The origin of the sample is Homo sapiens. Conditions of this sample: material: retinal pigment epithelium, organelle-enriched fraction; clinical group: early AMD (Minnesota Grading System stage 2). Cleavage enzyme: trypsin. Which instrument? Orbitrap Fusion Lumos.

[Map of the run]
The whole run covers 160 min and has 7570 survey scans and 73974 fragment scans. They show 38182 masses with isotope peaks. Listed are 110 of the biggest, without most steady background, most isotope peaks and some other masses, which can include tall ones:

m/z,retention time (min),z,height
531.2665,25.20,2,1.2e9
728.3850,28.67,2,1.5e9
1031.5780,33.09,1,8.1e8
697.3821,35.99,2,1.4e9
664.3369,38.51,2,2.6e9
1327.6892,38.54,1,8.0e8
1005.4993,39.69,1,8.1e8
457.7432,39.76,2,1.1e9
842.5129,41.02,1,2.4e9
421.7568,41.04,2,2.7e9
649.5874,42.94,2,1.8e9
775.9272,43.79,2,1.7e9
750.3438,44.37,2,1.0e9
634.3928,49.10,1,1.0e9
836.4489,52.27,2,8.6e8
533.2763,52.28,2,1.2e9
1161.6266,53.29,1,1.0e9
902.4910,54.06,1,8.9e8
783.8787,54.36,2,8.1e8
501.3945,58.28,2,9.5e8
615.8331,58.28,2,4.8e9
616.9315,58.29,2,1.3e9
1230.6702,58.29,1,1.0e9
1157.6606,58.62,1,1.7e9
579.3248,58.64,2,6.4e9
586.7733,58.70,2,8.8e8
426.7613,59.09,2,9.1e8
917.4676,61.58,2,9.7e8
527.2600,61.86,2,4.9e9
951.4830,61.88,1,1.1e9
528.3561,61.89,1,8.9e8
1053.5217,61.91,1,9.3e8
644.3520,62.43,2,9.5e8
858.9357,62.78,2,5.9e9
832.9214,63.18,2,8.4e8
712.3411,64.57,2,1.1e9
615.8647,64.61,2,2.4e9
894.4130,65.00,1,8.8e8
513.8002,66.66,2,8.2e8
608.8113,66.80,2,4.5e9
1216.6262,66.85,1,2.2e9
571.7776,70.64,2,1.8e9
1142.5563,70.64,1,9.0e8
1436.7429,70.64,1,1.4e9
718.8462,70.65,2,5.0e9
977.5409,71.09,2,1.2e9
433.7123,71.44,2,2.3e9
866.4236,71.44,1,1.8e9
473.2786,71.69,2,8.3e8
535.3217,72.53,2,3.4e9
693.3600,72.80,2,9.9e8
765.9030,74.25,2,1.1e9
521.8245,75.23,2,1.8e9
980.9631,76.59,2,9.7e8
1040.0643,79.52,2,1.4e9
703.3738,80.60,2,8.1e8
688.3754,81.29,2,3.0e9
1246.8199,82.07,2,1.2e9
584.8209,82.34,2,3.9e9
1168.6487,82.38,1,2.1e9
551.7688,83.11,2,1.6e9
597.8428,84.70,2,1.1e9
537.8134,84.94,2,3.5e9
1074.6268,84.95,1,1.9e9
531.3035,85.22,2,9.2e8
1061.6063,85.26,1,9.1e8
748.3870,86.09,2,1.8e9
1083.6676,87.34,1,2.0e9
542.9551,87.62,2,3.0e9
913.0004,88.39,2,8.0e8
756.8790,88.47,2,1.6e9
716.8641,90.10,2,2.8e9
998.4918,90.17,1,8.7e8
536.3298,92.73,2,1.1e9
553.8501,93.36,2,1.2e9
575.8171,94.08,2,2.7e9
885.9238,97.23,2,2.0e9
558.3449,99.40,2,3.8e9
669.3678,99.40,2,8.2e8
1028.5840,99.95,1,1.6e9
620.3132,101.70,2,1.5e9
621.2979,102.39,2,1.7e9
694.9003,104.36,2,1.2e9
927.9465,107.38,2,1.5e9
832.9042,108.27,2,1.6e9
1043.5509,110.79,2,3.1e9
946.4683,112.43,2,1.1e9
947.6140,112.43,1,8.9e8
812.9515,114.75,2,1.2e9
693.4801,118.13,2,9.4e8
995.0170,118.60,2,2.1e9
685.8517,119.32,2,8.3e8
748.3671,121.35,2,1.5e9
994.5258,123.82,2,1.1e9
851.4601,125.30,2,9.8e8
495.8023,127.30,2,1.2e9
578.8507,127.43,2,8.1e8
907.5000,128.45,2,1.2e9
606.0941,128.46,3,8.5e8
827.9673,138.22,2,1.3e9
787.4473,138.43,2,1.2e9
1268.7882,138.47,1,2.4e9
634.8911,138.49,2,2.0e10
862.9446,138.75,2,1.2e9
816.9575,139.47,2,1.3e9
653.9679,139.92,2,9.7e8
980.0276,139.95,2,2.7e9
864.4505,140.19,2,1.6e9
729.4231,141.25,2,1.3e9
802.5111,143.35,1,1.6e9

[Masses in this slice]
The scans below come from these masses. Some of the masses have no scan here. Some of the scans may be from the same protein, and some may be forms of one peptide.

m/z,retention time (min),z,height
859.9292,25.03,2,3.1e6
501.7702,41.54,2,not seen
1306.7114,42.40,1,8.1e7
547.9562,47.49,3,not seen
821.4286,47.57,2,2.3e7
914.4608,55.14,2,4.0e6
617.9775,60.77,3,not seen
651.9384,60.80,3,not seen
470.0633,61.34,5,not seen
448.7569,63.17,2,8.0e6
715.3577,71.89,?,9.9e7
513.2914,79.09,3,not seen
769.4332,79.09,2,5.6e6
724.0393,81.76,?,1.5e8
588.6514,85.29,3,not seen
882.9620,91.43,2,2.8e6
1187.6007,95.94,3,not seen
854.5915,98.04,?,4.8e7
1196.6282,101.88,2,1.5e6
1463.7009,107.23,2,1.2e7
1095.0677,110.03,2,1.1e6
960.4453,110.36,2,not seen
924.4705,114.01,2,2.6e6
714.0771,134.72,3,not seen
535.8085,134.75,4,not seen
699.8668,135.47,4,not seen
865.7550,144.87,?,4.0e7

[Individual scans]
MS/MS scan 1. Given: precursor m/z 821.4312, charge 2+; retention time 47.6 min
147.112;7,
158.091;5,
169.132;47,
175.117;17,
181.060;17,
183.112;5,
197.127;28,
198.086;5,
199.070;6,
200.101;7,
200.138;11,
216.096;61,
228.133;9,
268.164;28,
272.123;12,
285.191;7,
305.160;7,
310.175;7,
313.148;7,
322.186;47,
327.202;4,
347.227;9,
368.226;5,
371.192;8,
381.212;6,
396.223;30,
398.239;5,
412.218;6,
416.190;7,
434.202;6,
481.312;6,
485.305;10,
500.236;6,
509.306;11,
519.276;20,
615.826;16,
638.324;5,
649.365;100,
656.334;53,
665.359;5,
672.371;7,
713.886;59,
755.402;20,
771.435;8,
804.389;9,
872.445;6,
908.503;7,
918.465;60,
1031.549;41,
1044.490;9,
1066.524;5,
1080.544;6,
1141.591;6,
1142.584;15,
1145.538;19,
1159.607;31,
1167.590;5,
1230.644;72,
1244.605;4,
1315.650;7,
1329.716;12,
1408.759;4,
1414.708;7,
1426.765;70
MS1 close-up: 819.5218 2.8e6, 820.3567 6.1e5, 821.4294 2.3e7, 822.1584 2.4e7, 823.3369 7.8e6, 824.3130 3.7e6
Ion assignments:
y1: 147.112
y3: 347.227
y5: 519.276
y6: 656.334
y7: 755.402
y8: 918.465
y9: 1031.549
y10: 1159.607
y11: 1230.644
y11++: 615.826
y12: 1329.716
y12++: 665.359
y13: 1426.765
y13++: 713.886
b2: 216.096
b3: 313.148
b4: 412.218
y6-H2O: 638.324
y10-H2O: 1141.591
y10-NH3: 1142.584
y13-H2O: 1408.759
b2-H2O: 198.086
b2-NH3: 199.070
int(PV-CO): 169.132
int(PV): 197.127
int(AQ): 200.101
int(PVA): 268.164
int(QPVA): 396.223
int(PVAQI): 509.306
int(PVAQIY): 672.371
Peptide: SQPVAQIYVHGDSLK (prob. 99%)
Further peaks fit a co-eluting peptide: QVVAVTGDGTNDGPALK/2 at m/z 821.42, with b2 228.133, b3 327.202, b4 398.239, y5 485.305, y9 872.445, y11 1044.490, y12 1145.538, y13 1244.605, y14 1315.650, y15 1414.708

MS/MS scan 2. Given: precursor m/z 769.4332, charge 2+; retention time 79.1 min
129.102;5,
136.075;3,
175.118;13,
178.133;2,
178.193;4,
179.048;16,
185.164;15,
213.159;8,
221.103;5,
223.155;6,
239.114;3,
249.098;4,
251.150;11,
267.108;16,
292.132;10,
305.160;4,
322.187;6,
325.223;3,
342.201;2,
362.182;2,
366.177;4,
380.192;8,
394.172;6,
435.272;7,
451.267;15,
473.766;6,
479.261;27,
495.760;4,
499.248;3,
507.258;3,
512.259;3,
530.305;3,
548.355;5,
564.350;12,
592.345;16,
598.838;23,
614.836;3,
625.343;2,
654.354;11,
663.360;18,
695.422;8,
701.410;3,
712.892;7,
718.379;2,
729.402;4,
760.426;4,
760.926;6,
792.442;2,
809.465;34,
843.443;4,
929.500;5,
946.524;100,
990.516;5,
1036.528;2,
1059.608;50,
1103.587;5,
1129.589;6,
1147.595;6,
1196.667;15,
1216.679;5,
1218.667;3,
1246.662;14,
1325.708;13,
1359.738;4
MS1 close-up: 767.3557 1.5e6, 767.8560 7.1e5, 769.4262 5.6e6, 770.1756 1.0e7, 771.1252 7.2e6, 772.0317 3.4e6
Ion assignments:
y1: 175.118
y2: 322.187
y3: 435.272
y4: 548.355
y5: 695.422
y6: 809.465
y7: 946.524
y7++: 473.766
y8: 1059.608
y8++: 530.305
y9: 1196.667
y9++: 598.838
y10: 1325.708
y10++: 663.360
y11++: 712.892
b2: 213.159
b3: 342.201
b4: 479.261
b5: 592.345
b6: 729.402
b7: 843.443
b8: 990.516
b8++: 495.760
b9: 1103.587
b10: 1216.679
y2-NH3: 305.160
y6-NH3: 792.442
y7-NH3: 929.500
y10-H2O++: 654.354
a2: 185.164
a4: 451.267
a5: 564.350
a6: 701.410
prec-H2O++: 760.426
prec-NH3++: 760.926
int(HL-CO): 223.155
int(EH-CO): 239.114
int(EH-H2O): 249.098
int(HL): 251.150
int(EH): 267.108
int(EHL-H2O): 362.182
int(VEH): 366.177
int(EHL): 380.192
int(LHNF): 512.259
Peptide: LVEHLHNFILFR (prob. 99%)

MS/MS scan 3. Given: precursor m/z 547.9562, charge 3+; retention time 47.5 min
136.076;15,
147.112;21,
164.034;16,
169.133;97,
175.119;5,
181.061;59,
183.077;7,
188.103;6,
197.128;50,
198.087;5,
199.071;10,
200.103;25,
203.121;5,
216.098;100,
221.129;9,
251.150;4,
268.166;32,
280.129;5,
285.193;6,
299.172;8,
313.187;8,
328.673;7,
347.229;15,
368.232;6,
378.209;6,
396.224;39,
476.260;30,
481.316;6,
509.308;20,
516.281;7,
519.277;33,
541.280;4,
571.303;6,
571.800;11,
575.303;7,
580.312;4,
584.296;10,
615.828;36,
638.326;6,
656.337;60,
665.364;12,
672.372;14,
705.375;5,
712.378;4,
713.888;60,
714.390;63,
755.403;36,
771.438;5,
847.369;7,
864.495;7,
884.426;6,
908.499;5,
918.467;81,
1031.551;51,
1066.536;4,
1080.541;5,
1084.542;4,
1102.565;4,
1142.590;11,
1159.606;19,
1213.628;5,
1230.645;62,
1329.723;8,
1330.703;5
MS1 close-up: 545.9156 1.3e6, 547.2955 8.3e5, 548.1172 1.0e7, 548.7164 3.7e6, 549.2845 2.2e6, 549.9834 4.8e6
Same neutral mass as scan 1, in a different charge state and at about the same time. Recurring here: that scan's y8, y9, y10, y11, y11++, y12, y12++ and y13++.
Ion assignments:
y1: 147.112
y3: 347.229
y5: 519.277
y6: 656.337
y6++: 328.673
y7: 755.403
y7++: 378.209
y8: 918.467
y9: 1031.551
y9++: 516.281
y10: 1159.606
y10++: 580.312
y11: 1230.645
y11++: 615.828
y12: 1329.723
y12++: 665.364
y13++: 713.888
y13+++: 476.260
b2: 216.098
y6-H2O: 638.326
y10-NH3: 1142.590
y10-H2O++: 571.303
y10-NH3++: 571.800
y11-NH3: 1213.628
y13-NH3++: 705.375
b2-H2O: 198.087
b2-NH3: 199.071
a2: 188.103
int(PV-CO): 169.133
int(PV): 197.128
int(AQ): 200.103
int(PVA): 268.166
int(VAQ): 299.172
int(AQI): 313.187
int(QPVA): 396.224
int(PVAQI): 509.308
int(PVAQIY): 672.372
Imm-Y: 136.076
y13++ 13C: 714.390
Peptide: SQPVAQIYVHGDSLK (prob. 99%)

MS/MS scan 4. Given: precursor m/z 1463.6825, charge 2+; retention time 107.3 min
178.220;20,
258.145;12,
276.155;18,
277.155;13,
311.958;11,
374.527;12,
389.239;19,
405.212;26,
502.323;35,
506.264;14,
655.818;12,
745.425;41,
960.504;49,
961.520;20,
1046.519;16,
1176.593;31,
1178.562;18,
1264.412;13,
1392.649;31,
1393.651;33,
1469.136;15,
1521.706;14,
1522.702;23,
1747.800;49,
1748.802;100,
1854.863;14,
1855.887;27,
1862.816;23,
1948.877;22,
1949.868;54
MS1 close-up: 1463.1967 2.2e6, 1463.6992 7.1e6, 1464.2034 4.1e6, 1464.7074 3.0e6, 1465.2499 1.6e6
Ion assignments:
y10: 1176.593
y12: 1392.649
y15: 1748.802
y12 13C: 1393.651
Peptide: QTGDN(deam)LSSM(ox)LLENLTDNESENTNLKK via the M+1 peak (prob. 35%) or QTGDNLSSM(ox)LLEN(deam)LTDNESENTNLKK via the M+1 peak (prob. 15%) or Q(deam)TGDNLSSM(ox)LLENLTDNESENTNLKK via the M+1 peak (prob. 5%) or other (prob. 45%)

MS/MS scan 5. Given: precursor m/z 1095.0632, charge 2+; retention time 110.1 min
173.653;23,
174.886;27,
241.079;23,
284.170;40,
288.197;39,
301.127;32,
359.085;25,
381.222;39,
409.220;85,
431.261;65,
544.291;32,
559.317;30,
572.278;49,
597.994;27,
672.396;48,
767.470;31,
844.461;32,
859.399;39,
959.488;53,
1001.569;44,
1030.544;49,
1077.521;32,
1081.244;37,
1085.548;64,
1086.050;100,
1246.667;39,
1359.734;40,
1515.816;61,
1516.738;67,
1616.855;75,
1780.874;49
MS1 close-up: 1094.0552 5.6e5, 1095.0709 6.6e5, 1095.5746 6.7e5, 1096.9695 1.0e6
Ion assignments:
y4: 431.261
y5: 559.317
y6: 672.396
y9: 1001.569
y14: 1515.816
y15: 1616.855
b4: 409.220
b5: 572.278
b8: 859.399
b14: 1516.738
a5: 544.291
prec-H2O++: 1085.548
prec-NH3++: 1086.050
Peptide: ASLHYTGESQLTEVLQNLGK via the M+1 peak (prob. 90%)

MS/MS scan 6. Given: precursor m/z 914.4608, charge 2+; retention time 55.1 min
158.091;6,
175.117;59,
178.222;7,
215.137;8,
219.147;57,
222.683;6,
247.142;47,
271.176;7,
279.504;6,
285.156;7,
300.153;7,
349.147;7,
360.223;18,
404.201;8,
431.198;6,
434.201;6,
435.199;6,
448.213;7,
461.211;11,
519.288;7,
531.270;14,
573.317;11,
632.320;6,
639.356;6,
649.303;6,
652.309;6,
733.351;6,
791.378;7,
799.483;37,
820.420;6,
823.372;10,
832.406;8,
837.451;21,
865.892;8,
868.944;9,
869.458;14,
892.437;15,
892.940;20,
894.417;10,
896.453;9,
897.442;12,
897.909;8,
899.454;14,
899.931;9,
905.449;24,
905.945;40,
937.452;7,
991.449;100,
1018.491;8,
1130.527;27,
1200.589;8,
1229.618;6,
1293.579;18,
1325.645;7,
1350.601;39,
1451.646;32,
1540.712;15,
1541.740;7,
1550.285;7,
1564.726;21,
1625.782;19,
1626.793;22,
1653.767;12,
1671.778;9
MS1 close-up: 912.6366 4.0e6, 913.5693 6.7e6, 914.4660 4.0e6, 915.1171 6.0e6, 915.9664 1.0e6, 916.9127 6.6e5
Ion assignments:
y1: 175.117
y6: 649.303
y8: 823.372
y9: 894.417
y10: 991.449
y15++: 791.378
b2: 247.142
b3: 360.223
b7: 837.451
b15: 1540.712
b16: 1653.767
y1-NH3: 158.091
y2-NH3: 271.176
y3-NH3: 431.198
y11-NH3: 1130.527
y12-NH3: 1293.579
y13-NH3: 1350.601
y14-NH3: 1451.646
y15-NH3: 1564.726
y16-NH3++: 832.406
b7-NH3: 820.420
a2: 219.147
prec-H2O++: 905.449
prec-NH3++: 905.945
int(LT): 215.137
Peptide: FVLTGYRPASSGSGC(cam)LR (prob. 99%)
Further peaks fit a co-eluting peptide: VAELEAQAASEVTPTGEK/2 at m/z 915.46, with b3 300.153, y5 531.270, y6 632.320, y10 1018.491

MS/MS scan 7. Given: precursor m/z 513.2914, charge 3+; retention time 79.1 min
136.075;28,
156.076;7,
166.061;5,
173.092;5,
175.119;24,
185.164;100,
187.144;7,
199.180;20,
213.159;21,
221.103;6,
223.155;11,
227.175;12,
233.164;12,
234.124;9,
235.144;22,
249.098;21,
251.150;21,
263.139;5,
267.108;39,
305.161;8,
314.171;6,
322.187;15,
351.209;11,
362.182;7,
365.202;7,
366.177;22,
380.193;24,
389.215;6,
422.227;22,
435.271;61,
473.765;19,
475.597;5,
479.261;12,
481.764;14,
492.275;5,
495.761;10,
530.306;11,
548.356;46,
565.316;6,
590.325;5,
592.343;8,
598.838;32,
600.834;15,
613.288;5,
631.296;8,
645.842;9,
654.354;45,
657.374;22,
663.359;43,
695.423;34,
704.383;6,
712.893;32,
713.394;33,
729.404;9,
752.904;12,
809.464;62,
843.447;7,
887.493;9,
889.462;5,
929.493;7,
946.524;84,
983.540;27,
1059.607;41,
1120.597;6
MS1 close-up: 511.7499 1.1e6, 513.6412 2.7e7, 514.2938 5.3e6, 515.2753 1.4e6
Same neutral mass as scan 2, in a different charge state and at about the same time. Recurring here: that scan's y6, y7, y7++, y8, y8++, y9++, y10++ and y11++.
Ion assignments:
y1: 175.119
y2: 322.187
y3: 435.271
y4: 548.356
y5: 695.423
y6: 809.464
y7: 946.524
y7++: 473.765
y8: 1059.607
y8++: 530.306
y9++: 598.838
y10++: 663.359
y11++: 712.893
y11+++: 475.597
b2: 213.159
b4: 479.261
b5: 592.343
b6: 729.404
b6++: 365.202
b7: 843.447
b7++: 422.227
b8++: 495.761
y2-NH3: 305.161
y7-NH3: 929.493
y9-NH3++: 590.325
y10-H2O++: 654.354
y11-NH3++: 704.383
a2: 185.164
int(IL-CO): 199.180
int(HL-CO): 223.155
int(IL): 227.175
int(EH-H2O): 249.098
int(HL): 251.150
int(EH): 267.108
int(EHL-H2O): 362.182
int(VEH): 366.177
int(EHL): 380.193
y11++ 13C: 713.394
Peptide: LVEHLHNFILFR (prob. 99%)

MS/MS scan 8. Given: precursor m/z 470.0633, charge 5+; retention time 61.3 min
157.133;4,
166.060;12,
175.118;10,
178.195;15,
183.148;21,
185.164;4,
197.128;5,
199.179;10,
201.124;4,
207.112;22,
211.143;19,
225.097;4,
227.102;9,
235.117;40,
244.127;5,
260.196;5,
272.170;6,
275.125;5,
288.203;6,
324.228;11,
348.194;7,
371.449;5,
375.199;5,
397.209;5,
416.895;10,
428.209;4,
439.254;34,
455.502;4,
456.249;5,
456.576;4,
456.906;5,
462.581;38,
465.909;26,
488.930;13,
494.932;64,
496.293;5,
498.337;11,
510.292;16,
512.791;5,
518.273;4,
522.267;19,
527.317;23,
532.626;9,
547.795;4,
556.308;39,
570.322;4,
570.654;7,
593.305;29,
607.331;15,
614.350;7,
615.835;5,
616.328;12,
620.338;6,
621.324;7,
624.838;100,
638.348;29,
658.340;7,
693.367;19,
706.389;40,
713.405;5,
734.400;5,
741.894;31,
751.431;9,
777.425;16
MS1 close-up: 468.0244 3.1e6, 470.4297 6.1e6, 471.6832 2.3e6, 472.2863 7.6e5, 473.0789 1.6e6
Ion assignments:
y1: 175.118
y2: 272.170
y7++: 456.249
y8++: 512.791
y9++: 556.308
y10++: 624.838
y10+++: 416.895
y11++: 693.367
y11+++: 462.581
y12++: 741.894
y12+++: 494.932
y13+++: 532.626
y14+++: 570.322
b2: 211.143
b3: 324.228
b4: 439.254
b5: 510.292
b6: 638.348
b7: 751.431
y5-NH3++: 348.194
y9-NH3++: 547.795
y10-H2O++: 615.835
y10-NH3++: 616.328
b6-H2O: 620.338
b6-NH3: 621.324
b7-NH3: 734.400
a2: 183.148
int(SL): 201.124
int(HS): 225.097
int(PH): 235.117
int(HH): 275.125
y14+++ 13C: 570.654
Peptide: PLLDAQLLPHHSLQAHFRPR (prob. 99%)

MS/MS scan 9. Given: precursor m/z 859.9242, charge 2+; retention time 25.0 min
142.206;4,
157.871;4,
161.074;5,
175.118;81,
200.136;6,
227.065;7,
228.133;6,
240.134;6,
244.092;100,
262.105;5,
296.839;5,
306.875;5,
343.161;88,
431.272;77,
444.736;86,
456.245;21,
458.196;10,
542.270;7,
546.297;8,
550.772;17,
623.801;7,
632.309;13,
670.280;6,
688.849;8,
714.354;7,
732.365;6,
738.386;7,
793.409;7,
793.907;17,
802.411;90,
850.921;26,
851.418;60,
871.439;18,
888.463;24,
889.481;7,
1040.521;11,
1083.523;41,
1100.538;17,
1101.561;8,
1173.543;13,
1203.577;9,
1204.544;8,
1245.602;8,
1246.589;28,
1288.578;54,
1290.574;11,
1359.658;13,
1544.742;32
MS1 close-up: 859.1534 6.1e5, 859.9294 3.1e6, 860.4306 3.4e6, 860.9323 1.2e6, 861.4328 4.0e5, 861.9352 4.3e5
Ion assignments:
y1: 175.118
y3: 431.272
y4: 546.297
y7: 888.463
y7++: 444.736
y9: 1100.538
y9++: 550.772
y10++: 632.309
y11++: 688.849
y12++: 738.386
y13++: 802.411
b2: 244.092
b3: 343.161
b4: 456.245
b10: 1173.543
b11: 1288.578
b13: 1544.742
y7-NH3: 871.439
y9-NH3: 1083.523
y9-NH3++: 542.270
y10-H2O: 1245.602
y10-NH3: 1246.589
y10-NH3++: 623.801
y11-NH3: 1359.658
y13-H2O++: 793.409
y13-NH3++: 793.907
b2-NH3: 227.065
prec-H2O++: 850.921
prec-NH3++: 851.418
int(QV): 228.133
int(DGRE): 458.196
int(PDGRED): 670.280
Peptide: DQVIYPDGREDQKR (prob. 98%)

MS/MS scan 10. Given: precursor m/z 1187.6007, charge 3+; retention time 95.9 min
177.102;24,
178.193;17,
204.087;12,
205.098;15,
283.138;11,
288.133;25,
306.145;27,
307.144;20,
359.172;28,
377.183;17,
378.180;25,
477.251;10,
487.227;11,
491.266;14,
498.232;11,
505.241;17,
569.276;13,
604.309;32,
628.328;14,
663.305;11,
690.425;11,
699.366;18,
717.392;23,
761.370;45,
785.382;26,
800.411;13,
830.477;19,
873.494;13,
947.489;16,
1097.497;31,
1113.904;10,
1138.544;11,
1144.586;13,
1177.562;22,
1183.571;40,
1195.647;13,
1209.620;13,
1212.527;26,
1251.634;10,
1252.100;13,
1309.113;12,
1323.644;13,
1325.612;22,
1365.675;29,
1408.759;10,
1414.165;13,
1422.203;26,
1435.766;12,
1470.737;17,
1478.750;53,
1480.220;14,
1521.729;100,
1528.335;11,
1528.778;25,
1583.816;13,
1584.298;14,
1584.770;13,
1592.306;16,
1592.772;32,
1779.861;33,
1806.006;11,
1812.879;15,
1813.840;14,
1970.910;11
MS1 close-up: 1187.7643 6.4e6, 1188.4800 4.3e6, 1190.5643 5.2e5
Ion assignments:
y10: 1195.647
y12++: 699.366
y22++: 1309.113
y23++: 1365.675
y24++: 1422.203
b7: 717.392
b8: 830.477
Peptide: AVMKTSVLLSWEIPENYNSAMPFKILYDDGK via the M+1 peak (prob. 45%) or other (prob. 55%)

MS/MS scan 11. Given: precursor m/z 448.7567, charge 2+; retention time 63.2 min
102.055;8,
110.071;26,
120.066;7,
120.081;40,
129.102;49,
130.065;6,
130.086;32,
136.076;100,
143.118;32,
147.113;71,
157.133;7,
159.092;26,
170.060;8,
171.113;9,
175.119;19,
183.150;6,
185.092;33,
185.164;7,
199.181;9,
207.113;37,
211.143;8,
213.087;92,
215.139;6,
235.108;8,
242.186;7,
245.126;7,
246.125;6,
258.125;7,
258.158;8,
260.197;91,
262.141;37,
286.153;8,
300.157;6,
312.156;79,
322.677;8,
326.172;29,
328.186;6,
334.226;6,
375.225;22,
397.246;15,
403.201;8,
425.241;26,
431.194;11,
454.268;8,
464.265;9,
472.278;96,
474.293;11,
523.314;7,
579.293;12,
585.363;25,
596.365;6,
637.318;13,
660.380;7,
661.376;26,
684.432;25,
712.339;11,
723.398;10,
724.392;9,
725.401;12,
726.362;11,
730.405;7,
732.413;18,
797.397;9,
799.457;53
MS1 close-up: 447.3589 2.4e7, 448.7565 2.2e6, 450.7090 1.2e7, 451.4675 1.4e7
Ion assignments:
y1: 147.113
y2: 260.197
y3: 375.225
y4: 472.278
y5: 585.363
y6: 684.432
y7: 799.457
b2: 213.087
b3: 312.156
b4: 425.241
b6: 637.318
y1-H2O: 129.102
y1-NH3: 130.086
y2-H2O: 242.186
y4-H2O: 454.268
a2: 185.092
a4: 397.246
int(LP-CO): 183.150
int(LP): 211.143
int(LPD): 326.172
int(DVL): 328.186
Peptide: PDVLPDLK (prob. 99%)

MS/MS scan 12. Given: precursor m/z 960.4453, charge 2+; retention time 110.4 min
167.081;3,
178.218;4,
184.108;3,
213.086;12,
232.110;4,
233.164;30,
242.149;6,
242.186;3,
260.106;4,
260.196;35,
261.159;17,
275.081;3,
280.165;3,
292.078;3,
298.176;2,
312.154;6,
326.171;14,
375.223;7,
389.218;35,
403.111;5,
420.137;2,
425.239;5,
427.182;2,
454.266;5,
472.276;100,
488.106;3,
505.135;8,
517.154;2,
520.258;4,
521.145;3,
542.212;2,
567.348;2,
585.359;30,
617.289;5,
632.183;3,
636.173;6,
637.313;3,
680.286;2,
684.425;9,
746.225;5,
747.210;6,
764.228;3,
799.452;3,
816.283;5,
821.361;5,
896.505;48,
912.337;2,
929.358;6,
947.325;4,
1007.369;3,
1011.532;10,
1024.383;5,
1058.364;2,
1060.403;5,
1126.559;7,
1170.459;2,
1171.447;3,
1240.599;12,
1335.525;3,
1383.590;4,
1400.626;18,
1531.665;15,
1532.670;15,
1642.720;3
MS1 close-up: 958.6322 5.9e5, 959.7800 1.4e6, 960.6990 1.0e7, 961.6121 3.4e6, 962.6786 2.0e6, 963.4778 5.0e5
Relative to scan 11, this peptide measures about 1023.38 Da heavier. The peaks in common include scan 11's y2, y3, y4, y5, y6 and y7. Shifted by that mass: scan 11's b3 to 1335.525 (b11 here).
Ion assignments:
y2: 260.196
y3: 375.223
y4: 472.276
y5: 585.359
y6: 684.425
y7: 799.452
y8: 896.505
y9: 1011.532
y10: 1126.559
y11: 1240.599
y12: 1400.626
y13: 1531.665
b2: 261.159
b3: 389.218
b4: 520.258
b5: 680.286
b8: 1024.383
b11: 1335.525
y2-H2O: 242.186
y4-H2O: 454.266
y5-H2O: 567.348
y12-NH3: 1383.590
y14-H2O++: 821.361
a2: 233.164
int(DP): 213.086
int(QM-CO): 232.110
int(LQ): 242.149
int(QM): 260.106
int(C(cam)N): 275.081
int(MC(cam)): 292.078
int(PDV): 312.154
int(LPD): 326.171
int(QMC(cam)): 420.137
int(PDVL): 425.239
int(DPDV): 427.182
int(C(cam)NDD): 505.135
int(MC(cam)ND): 521.145
int(PDVLPD): 637.313
y13 13C: 1532.670
Peptide: FLQMC(cam)NDDPDVLPDLK (prob. 99%)

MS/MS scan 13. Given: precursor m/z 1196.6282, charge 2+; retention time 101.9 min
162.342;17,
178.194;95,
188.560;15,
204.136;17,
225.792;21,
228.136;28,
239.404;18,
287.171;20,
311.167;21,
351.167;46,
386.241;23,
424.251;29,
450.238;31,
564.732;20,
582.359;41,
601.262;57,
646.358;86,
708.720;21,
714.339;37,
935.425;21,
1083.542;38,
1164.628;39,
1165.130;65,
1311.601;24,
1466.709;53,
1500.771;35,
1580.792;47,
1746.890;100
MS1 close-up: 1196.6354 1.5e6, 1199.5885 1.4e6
Ion assignments:
y2: 204.136
y3: 351.167
y4: 450.238
y6: 646.358
y14: 1466.709
y15: 1580.792
b2: 228.136
b17: 1746.890
y3-CH4SO: 287.171
y4-CH4SO: 386.241
y6-CH4SO: 582.359
b3-H2O: 311.167
b4-H2O: 424.251
prec-CH4SO++: 1164.628
prec-CH4SO++ 13C: 1165.130
Peptide: NITLSLVANPSHLEAADPVVM(ox)GK (prob. 90%)

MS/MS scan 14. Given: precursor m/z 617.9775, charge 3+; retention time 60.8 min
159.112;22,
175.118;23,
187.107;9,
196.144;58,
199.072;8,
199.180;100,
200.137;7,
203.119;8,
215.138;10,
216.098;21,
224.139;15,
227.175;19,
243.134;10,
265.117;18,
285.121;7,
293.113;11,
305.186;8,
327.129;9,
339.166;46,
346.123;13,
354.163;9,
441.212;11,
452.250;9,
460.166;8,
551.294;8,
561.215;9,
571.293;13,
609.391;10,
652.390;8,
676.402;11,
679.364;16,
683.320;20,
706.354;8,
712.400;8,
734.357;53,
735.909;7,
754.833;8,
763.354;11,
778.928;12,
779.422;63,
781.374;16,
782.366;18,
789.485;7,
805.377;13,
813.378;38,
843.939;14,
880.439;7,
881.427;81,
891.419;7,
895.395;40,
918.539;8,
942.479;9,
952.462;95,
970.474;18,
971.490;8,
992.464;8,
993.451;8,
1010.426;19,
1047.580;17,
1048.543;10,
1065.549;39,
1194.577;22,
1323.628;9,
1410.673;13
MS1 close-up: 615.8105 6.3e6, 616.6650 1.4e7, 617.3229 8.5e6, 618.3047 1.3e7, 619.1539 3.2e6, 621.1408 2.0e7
Ion assignments:
y1: 175.118
y5: 571.293
y6: 734.357
y7: 881.427
y7++: 441.212
y8: 952.462
y9: 1065.549
y10: 1194.577
y11: 1323.628
y12: 1410.673
y14++: 813.378
b2: 227.175
b9: 971.490
a2: 199.180
int(IT): 215.138
int(TN): 216.098
int(EI): 243.134
int(SEE): 346.123
int(NSEE): 460.166
Peptide: LITNSEEIAFYNGN(-nh3)KR (prob. 40%) or LITNSEEIAFYN(-nh3)GNKR (prob. 35%) or other (prob. 25%)

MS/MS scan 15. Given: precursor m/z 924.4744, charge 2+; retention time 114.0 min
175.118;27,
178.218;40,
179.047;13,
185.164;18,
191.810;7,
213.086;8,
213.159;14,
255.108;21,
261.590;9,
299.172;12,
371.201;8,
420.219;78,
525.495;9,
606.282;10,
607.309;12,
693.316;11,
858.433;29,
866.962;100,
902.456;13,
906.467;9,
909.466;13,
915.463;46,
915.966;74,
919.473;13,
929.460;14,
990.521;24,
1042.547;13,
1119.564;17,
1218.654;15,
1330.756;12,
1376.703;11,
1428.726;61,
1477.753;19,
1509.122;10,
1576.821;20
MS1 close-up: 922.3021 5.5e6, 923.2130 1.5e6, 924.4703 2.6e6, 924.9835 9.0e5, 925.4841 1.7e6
Ion assignments:
y1: 175.118
y4: 420.219
y6: 606.282
y7: 693.316
y9: 919.473
y10: 990.521
y11: 1119.564
y12: 1218.654
y14: 1376.703
y15: 1477.753
y16: 1576.821
y17++: 866.962
b3: 371.201
b8: 858.433
b9: 929.460
b10: 1042.547
b14: 1428.726
y9-NH3: 902.456
b2-NH3: 255.108
prec-H2O++: 915.463
prec-NH3++: 915.966
Peptide: DRVTSAVEALLSADSASR (prob. 99%)

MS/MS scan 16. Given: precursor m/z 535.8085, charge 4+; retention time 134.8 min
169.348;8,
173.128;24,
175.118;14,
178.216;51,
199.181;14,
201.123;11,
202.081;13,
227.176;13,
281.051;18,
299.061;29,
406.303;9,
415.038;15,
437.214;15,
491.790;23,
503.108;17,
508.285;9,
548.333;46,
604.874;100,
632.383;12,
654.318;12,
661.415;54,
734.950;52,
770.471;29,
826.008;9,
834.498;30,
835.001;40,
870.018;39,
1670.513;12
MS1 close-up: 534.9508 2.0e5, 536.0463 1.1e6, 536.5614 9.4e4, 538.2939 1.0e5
Ion assignments:
y1: 175.118
y7++: 491.790
y8++: 548.333
y9++: 604.874
y10++: 661.415
y11++: 734.950
y12++: 770.471
y14++: 834.498
y15++: 870.018
b2: 202.081
b8-H2O: 654.318
int(SL-CO): 173.128
int(LL-CO): 199.181
int(SL): 201.123
int(LL): 227.176
y14++ 13C: 835.001
Peptide: NSSLAGAAFLLLC(cam)LLHKRR (prob. 99%)

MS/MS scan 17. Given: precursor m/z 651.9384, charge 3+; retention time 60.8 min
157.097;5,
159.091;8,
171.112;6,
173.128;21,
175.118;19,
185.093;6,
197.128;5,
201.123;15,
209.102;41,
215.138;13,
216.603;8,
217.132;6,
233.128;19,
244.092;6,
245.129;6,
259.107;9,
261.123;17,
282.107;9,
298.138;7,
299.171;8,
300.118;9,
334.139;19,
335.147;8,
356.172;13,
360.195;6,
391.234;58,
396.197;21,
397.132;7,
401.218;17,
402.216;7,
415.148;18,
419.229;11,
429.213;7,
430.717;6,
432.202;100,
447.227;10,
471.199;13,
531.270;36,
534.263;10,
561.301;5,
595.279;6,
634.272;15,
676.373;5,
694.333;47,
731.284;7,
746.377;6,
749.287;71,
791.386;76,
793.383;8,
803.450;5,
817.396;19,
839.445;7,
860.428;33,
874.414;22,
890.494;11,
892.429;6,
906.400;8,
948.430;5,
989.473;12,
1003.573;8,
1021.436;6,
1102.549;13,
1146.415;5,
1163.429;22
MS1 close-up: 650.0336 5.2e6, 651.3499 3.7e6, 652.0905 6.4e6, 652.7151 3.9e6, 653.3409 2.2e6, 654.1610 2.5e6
Ion assignments:
y1: 175.118
y2: 335.147
y3: 432.202
y3++: 216.603
y4: 531.270
y5: 694.333
y6: 791.386
y6++: 396.197
y7: 906.400
y8: 1021.436
b2: 209.102
b3: 356.172
b4: 471.199
b6: 749.287
b10: 1163.429
b6-H2O: 731.284
int(PS-CO): 157.097
int(PS): 185.093
int(VP): 197.128
int(PY-CO): 233.128
int(PY): 261.123
int(DPS-H2O): 282.107
int(DPS): 300.118
int(DPSD): 415.148
Peptide: AHFDYDPSDDPYVPC(cam)R (prob. 99%)
Further peaks fit a co-eluting peptide: TVIEPMASEGLR/2 at m/z 651.84, with b2 201.123, y5 561.301, y8 860.428, y9 989.473, y10 1102.549

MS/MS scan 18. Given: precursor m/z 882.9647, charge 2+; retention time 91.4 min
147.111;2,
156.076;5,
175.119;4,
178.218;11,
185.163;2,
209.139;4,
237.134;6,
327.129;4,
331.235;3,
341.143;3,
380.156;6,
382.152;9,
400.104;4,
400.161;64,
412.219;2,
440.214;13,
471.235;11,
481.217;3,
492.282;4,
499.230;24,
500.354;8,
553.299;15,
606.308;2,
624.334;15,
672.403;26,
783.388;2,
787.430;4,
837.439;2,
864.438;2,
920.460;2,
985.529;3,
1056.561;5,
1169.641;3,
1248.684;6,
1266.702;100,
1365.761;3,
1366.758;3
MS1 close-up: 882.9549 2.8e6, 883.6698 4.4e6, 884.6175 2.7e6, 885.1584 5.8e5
Ion assignments:
y1: 175.119
y4: 500.354
y6: 672.403
y7: 787.430
y9: 985.529
y10: 1056.561
y11: 1169.641
y12: 1266.702
y13: 1365.761
b3: 400.161
b4: 499.230
y12-H2O: 1248.684
b3-H2O: 382.152
b4-H2O: 481.217
a4: 471.235
int(HV-CO): 209.139
int(HV): 237.134
y13 13C: 1366.758
Peptide: FDHVPLATPN(deam)GDVLIR (prob. 99%)

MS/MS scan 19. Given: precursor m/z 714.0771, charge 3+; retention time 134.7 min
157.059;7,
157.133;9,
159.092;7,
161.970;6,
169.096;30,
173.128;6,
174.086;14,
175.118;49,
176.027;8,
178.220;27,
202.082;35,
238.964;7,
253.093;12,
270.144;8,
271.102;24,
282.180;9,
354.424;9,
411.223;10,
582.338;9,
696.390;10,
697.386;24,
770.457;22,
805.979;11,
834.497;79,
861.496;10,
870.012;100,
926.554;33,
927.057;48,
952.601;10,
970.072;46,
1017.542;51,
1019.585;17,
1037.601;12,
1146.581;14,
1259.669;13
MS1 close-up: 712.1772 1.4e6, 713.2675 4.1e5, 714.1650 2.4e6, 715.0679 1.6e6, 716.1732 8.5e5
The same neutral mass as scan 16, at another charge and at about the same time. The peaks in common include that scan's b2, y1, y12++, y14++ and y15++.
Ion assignments:
y1: 175.118
y12++: 770.457
y13++: 805.979
y14++: 834.497
y15++: 870.012
y16++: 926.554
y17++: 970.072
b2: 202.082
y15-NH3++: 861.496
b3-H2O: 271.102
a2: 174.086
y16++ 13C: 927.057
Peptide: NSSLAGAAFLLLC(cam)LLHKRR (prob. 90%)

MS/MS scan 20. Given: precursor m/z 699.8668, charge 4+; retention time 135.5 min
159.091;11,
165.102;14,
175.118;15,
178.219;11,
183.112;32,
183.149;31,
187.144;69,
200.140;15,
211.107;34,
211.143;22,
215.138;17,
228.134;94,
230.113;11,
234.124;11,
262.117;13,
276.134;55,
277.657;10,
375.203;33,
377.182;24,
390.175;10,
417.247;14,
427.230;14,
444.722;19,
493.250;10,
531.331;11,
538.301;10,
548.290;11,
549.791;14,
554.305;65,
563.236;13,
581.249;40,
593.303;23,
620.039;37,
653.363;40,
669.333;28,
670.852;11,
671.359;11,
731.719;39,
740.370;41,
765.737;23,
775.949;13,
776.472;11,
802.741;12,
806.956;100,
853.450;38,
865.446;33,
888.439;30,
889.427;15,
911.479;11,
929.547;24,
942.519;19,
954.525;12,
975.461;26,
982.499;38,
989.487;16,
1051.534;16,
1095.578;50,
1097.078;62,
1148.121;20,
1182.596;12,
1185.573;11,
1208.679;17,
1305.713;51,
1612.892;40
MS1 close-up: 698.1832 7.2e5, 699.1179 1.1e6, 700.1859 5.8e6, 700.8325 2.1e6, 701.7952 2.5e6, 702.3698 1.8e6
Ion assignments:
y1: 175.118
y3: 417.247
y4: 554.305
y4++: 277.657
y5: 669.333
y6: 740.370
y7: 853.450
y7++: 427.230
y8: 982.499
y9: 1095.578
y9++: 548.290
y10: 1208.679
y11: 1305.713
y11++: 653.363
y14: 1612.892
y14++: 806.956
y14+++: 538.301
y17++: 954.525
y20++: 1097.078
y20+++: 731.719
b2: 228.134
b3: 375.203
b8: 889.427
b2-NH3: 211.107
a2: 200.140
int(PI-CO): 183.149
int(PI): 211.143
int(QT): 230.113
int(NF-CO): 234.124
int(NF): 262.117
int(FQ): 276.134
int(FQT): 377.182
int(NFQ): 390.175
int(PGMASH): 581.249
Peptide: LNFQTPGMASHPPIPILELADHIER (prob. 99%)

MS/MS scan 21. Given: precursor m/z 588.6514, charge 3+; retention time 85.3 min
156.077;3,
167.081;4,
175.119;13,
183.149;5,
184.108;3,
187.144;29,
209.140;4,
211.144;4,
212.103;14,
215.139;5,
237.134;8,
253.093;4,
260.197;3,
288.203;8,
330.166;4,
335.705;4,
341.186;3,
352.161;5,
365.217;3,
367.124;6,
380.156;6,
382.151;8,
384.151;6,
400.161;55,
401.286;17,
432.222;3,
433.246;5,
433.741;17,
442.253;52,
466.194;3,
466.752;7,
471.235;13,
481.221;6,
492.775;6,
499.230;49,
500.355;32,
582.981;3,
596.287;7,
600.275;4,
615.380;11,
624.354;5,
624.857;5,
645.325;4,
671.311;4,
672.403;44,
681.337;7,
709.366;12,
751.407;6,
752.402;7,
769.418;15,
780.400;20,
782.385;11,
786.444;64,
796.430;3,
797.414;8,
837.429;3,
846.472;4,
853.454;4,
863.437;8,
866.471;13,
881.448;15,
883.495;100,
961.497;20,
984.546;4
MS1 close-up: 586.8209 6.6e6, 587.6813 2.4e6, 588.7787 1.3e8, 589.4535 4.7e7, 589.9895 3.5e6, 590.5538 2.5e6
Compared with scan 18, the neutral mass is about 0.98 Da lighter. The peaks in common include scan 18's b3, b4, y1, y4 and y6. Moved by the same mass: that scan's y7 to 786.444, y9 to 984.546.
Ion assignments:
y1: 175.119
y2: 288.203
y3: 401.286
y4: 500.355
y5: 615.380
y6: 672.403
y7: 786.444
y8: 883.495
y8++: 442.253
y9: 984.546
y9++: 492.775
b3: 400.161
b4: 499.230
b5: 596.287
b6: 709.366
b7: 780.400
b8: 881.448
y7-NH3: 769.418
y8-NH3: 866.471
y8-H2O++: 433.246
y8-NH3++: 433.741
y12-H2O++: 624.354
b3-H2O: 382.151
b4-H2O: 481.221
b8-H2O: 863.437
b8-H2O++: 432.222
a4: 471.235
a7: 752.402
a8: 853.454
prec-NH3+++: 582.981
int(PL-CO): 183.149
int(PN-CO): 184.108
int(HV-CO): 209.140
int(PL): 211.144
int(PN): 212.103
int(HV): 237.134
int(DH): 253.093
int(DHV): 352.161
int(PNGD): 384.151
y12-H2O++ 13C: 624.857
Peptide: FDHVPLATPNGDVLIR (prob. 99%)

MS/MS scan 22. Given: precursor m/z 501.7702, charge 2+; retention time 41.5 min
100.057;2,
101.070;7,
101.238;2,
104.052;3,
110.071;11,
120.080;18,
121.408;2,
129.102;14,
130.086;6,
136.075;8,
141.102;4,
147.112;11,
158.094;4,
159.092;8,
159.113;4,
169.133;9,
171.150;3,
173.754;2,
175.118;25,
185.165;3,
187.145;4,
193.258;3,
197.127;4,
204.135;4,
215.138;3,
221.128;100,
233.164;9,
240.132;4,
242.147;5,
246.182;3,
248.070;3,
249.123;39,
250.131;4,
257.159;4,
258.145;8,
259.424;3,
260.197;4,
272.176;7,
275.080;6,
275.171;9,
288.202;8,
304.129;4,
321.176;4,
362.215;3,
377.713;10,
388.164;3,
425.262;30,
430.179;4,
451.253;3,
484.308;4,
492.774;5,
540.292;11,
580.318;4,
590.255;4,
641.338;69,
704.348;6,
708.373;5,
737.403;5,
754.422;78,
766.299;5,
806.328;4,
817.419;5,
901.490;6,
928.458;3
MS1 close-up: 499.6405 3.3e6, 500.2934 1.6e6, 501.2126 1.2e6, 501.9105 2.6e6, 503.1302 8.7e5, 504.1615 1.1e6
Ion assignments:
y1: 175.118
y2: 288.202
y3: 425.262
y4: 540.292
y5: 641.338
y5++: 321.176
y6: 754.422
y6++: 377.713
y7: 901.490
y7++: 451.253
b2: 249.123
y1-NH3: 158.094
y6-NH3: 737.403
a2: 221.128
prec-H2O++: 492.774
int(IT-CO): 187.145
int(IT-H2O): 197.127
int(IT): 215.138
Imm-H: 110.071
Imm-F: 120.080
Peptide: TFITDHIR (prob. 99%)

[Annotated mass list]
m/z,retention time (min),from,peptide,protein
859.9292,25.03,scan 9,DQVIYPDGREDQKR,ABCD3
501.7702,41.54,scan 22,TFITDHIR,ESD
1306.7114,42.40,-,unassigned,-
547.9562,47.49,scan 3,SQPVAQIYVHGDSLK,ACSL6
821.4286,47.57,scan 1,SQPVAQIYVHGDSLK,ACSL6
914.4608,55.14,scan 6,FVLTGYRPASSGSGC(cam)LR,PAQR4
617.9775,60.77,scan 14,LITNSEEIAFYNGN(-nh3)KR (only a guess),"ABCD3, if the peptide is right"
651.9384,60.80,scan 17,AHFDYDPSDDPYVPC(cam)R,PALS1
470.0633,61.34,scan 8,PLLDAQLLPHHSLQAHFRPR,TMEM192
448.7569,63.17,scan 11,PDVLPDLK,OGDH
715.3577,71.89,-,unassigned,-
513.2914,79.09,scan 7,LVEHLHNFILFR,ABCD3
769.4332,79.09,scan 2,LVEHLHNFILFR,ABCD3
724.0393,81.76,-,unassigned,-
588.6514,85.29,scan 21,FDHVPLATPNGDVLIR,ABCD3
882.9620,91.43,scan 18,FDHVPLATPN(deam)GDVLIR,ABCD3
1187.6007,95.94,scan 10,AVMKTSVLLSWEIPENYNSAMPFKILYDDGK via the M+1 peak (only a guess),"PTPRD, if the peptide is right"
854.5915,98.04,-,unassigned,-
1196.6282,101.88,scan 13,NITLSLVANPSHLEAADPVVM(ox)GK,OGDH
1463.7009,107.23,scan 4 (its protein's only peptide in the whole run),QTGDN(deam)LSSM(ox)LLENLTDNESENTNLKK via the M+1 peak (only a guess),"ODF2L (or a close relative), if the peptide is right (rests on one peptide)"
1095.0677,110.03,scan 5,ASLHYTGESQLTEVLQNLGK via the M+1 peak,TTC17
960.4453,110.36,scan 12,FLQMC(cam)NDDPDVLPDLK,OGDH
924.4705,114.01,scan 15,DRVTSAVEALLSADSASR,USP5
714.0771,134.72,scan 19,NSSLAGAAFLLLC(cam)LLHKRR,ABCD3
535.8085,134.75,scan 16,NSSLAGAAFLLLC(cam)LLHKRR,ABCD3
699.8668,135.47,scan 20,LNFQTPGMASHPPIPILELADHIER,PTPRD
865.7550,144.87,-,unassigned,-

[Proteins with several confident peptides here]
- Scans 2, 7, 9, 16, 18, 19 and 21: 4 peptides of ATP-binding cassette sub-family D member 3 (ABCD3, P28288). These scans cover residues 12-30, 299-310, 442-457 and 521-534 of its 659 residues. Scan 14 may belong here too.
- Scans 11, 12 and 13: 3 peptides of 2-oxoglutarate dehydrogenase complex component E1 (OGDH, Q02218). These scans cover residues 365-387 and 798-813 of its 1023 residues.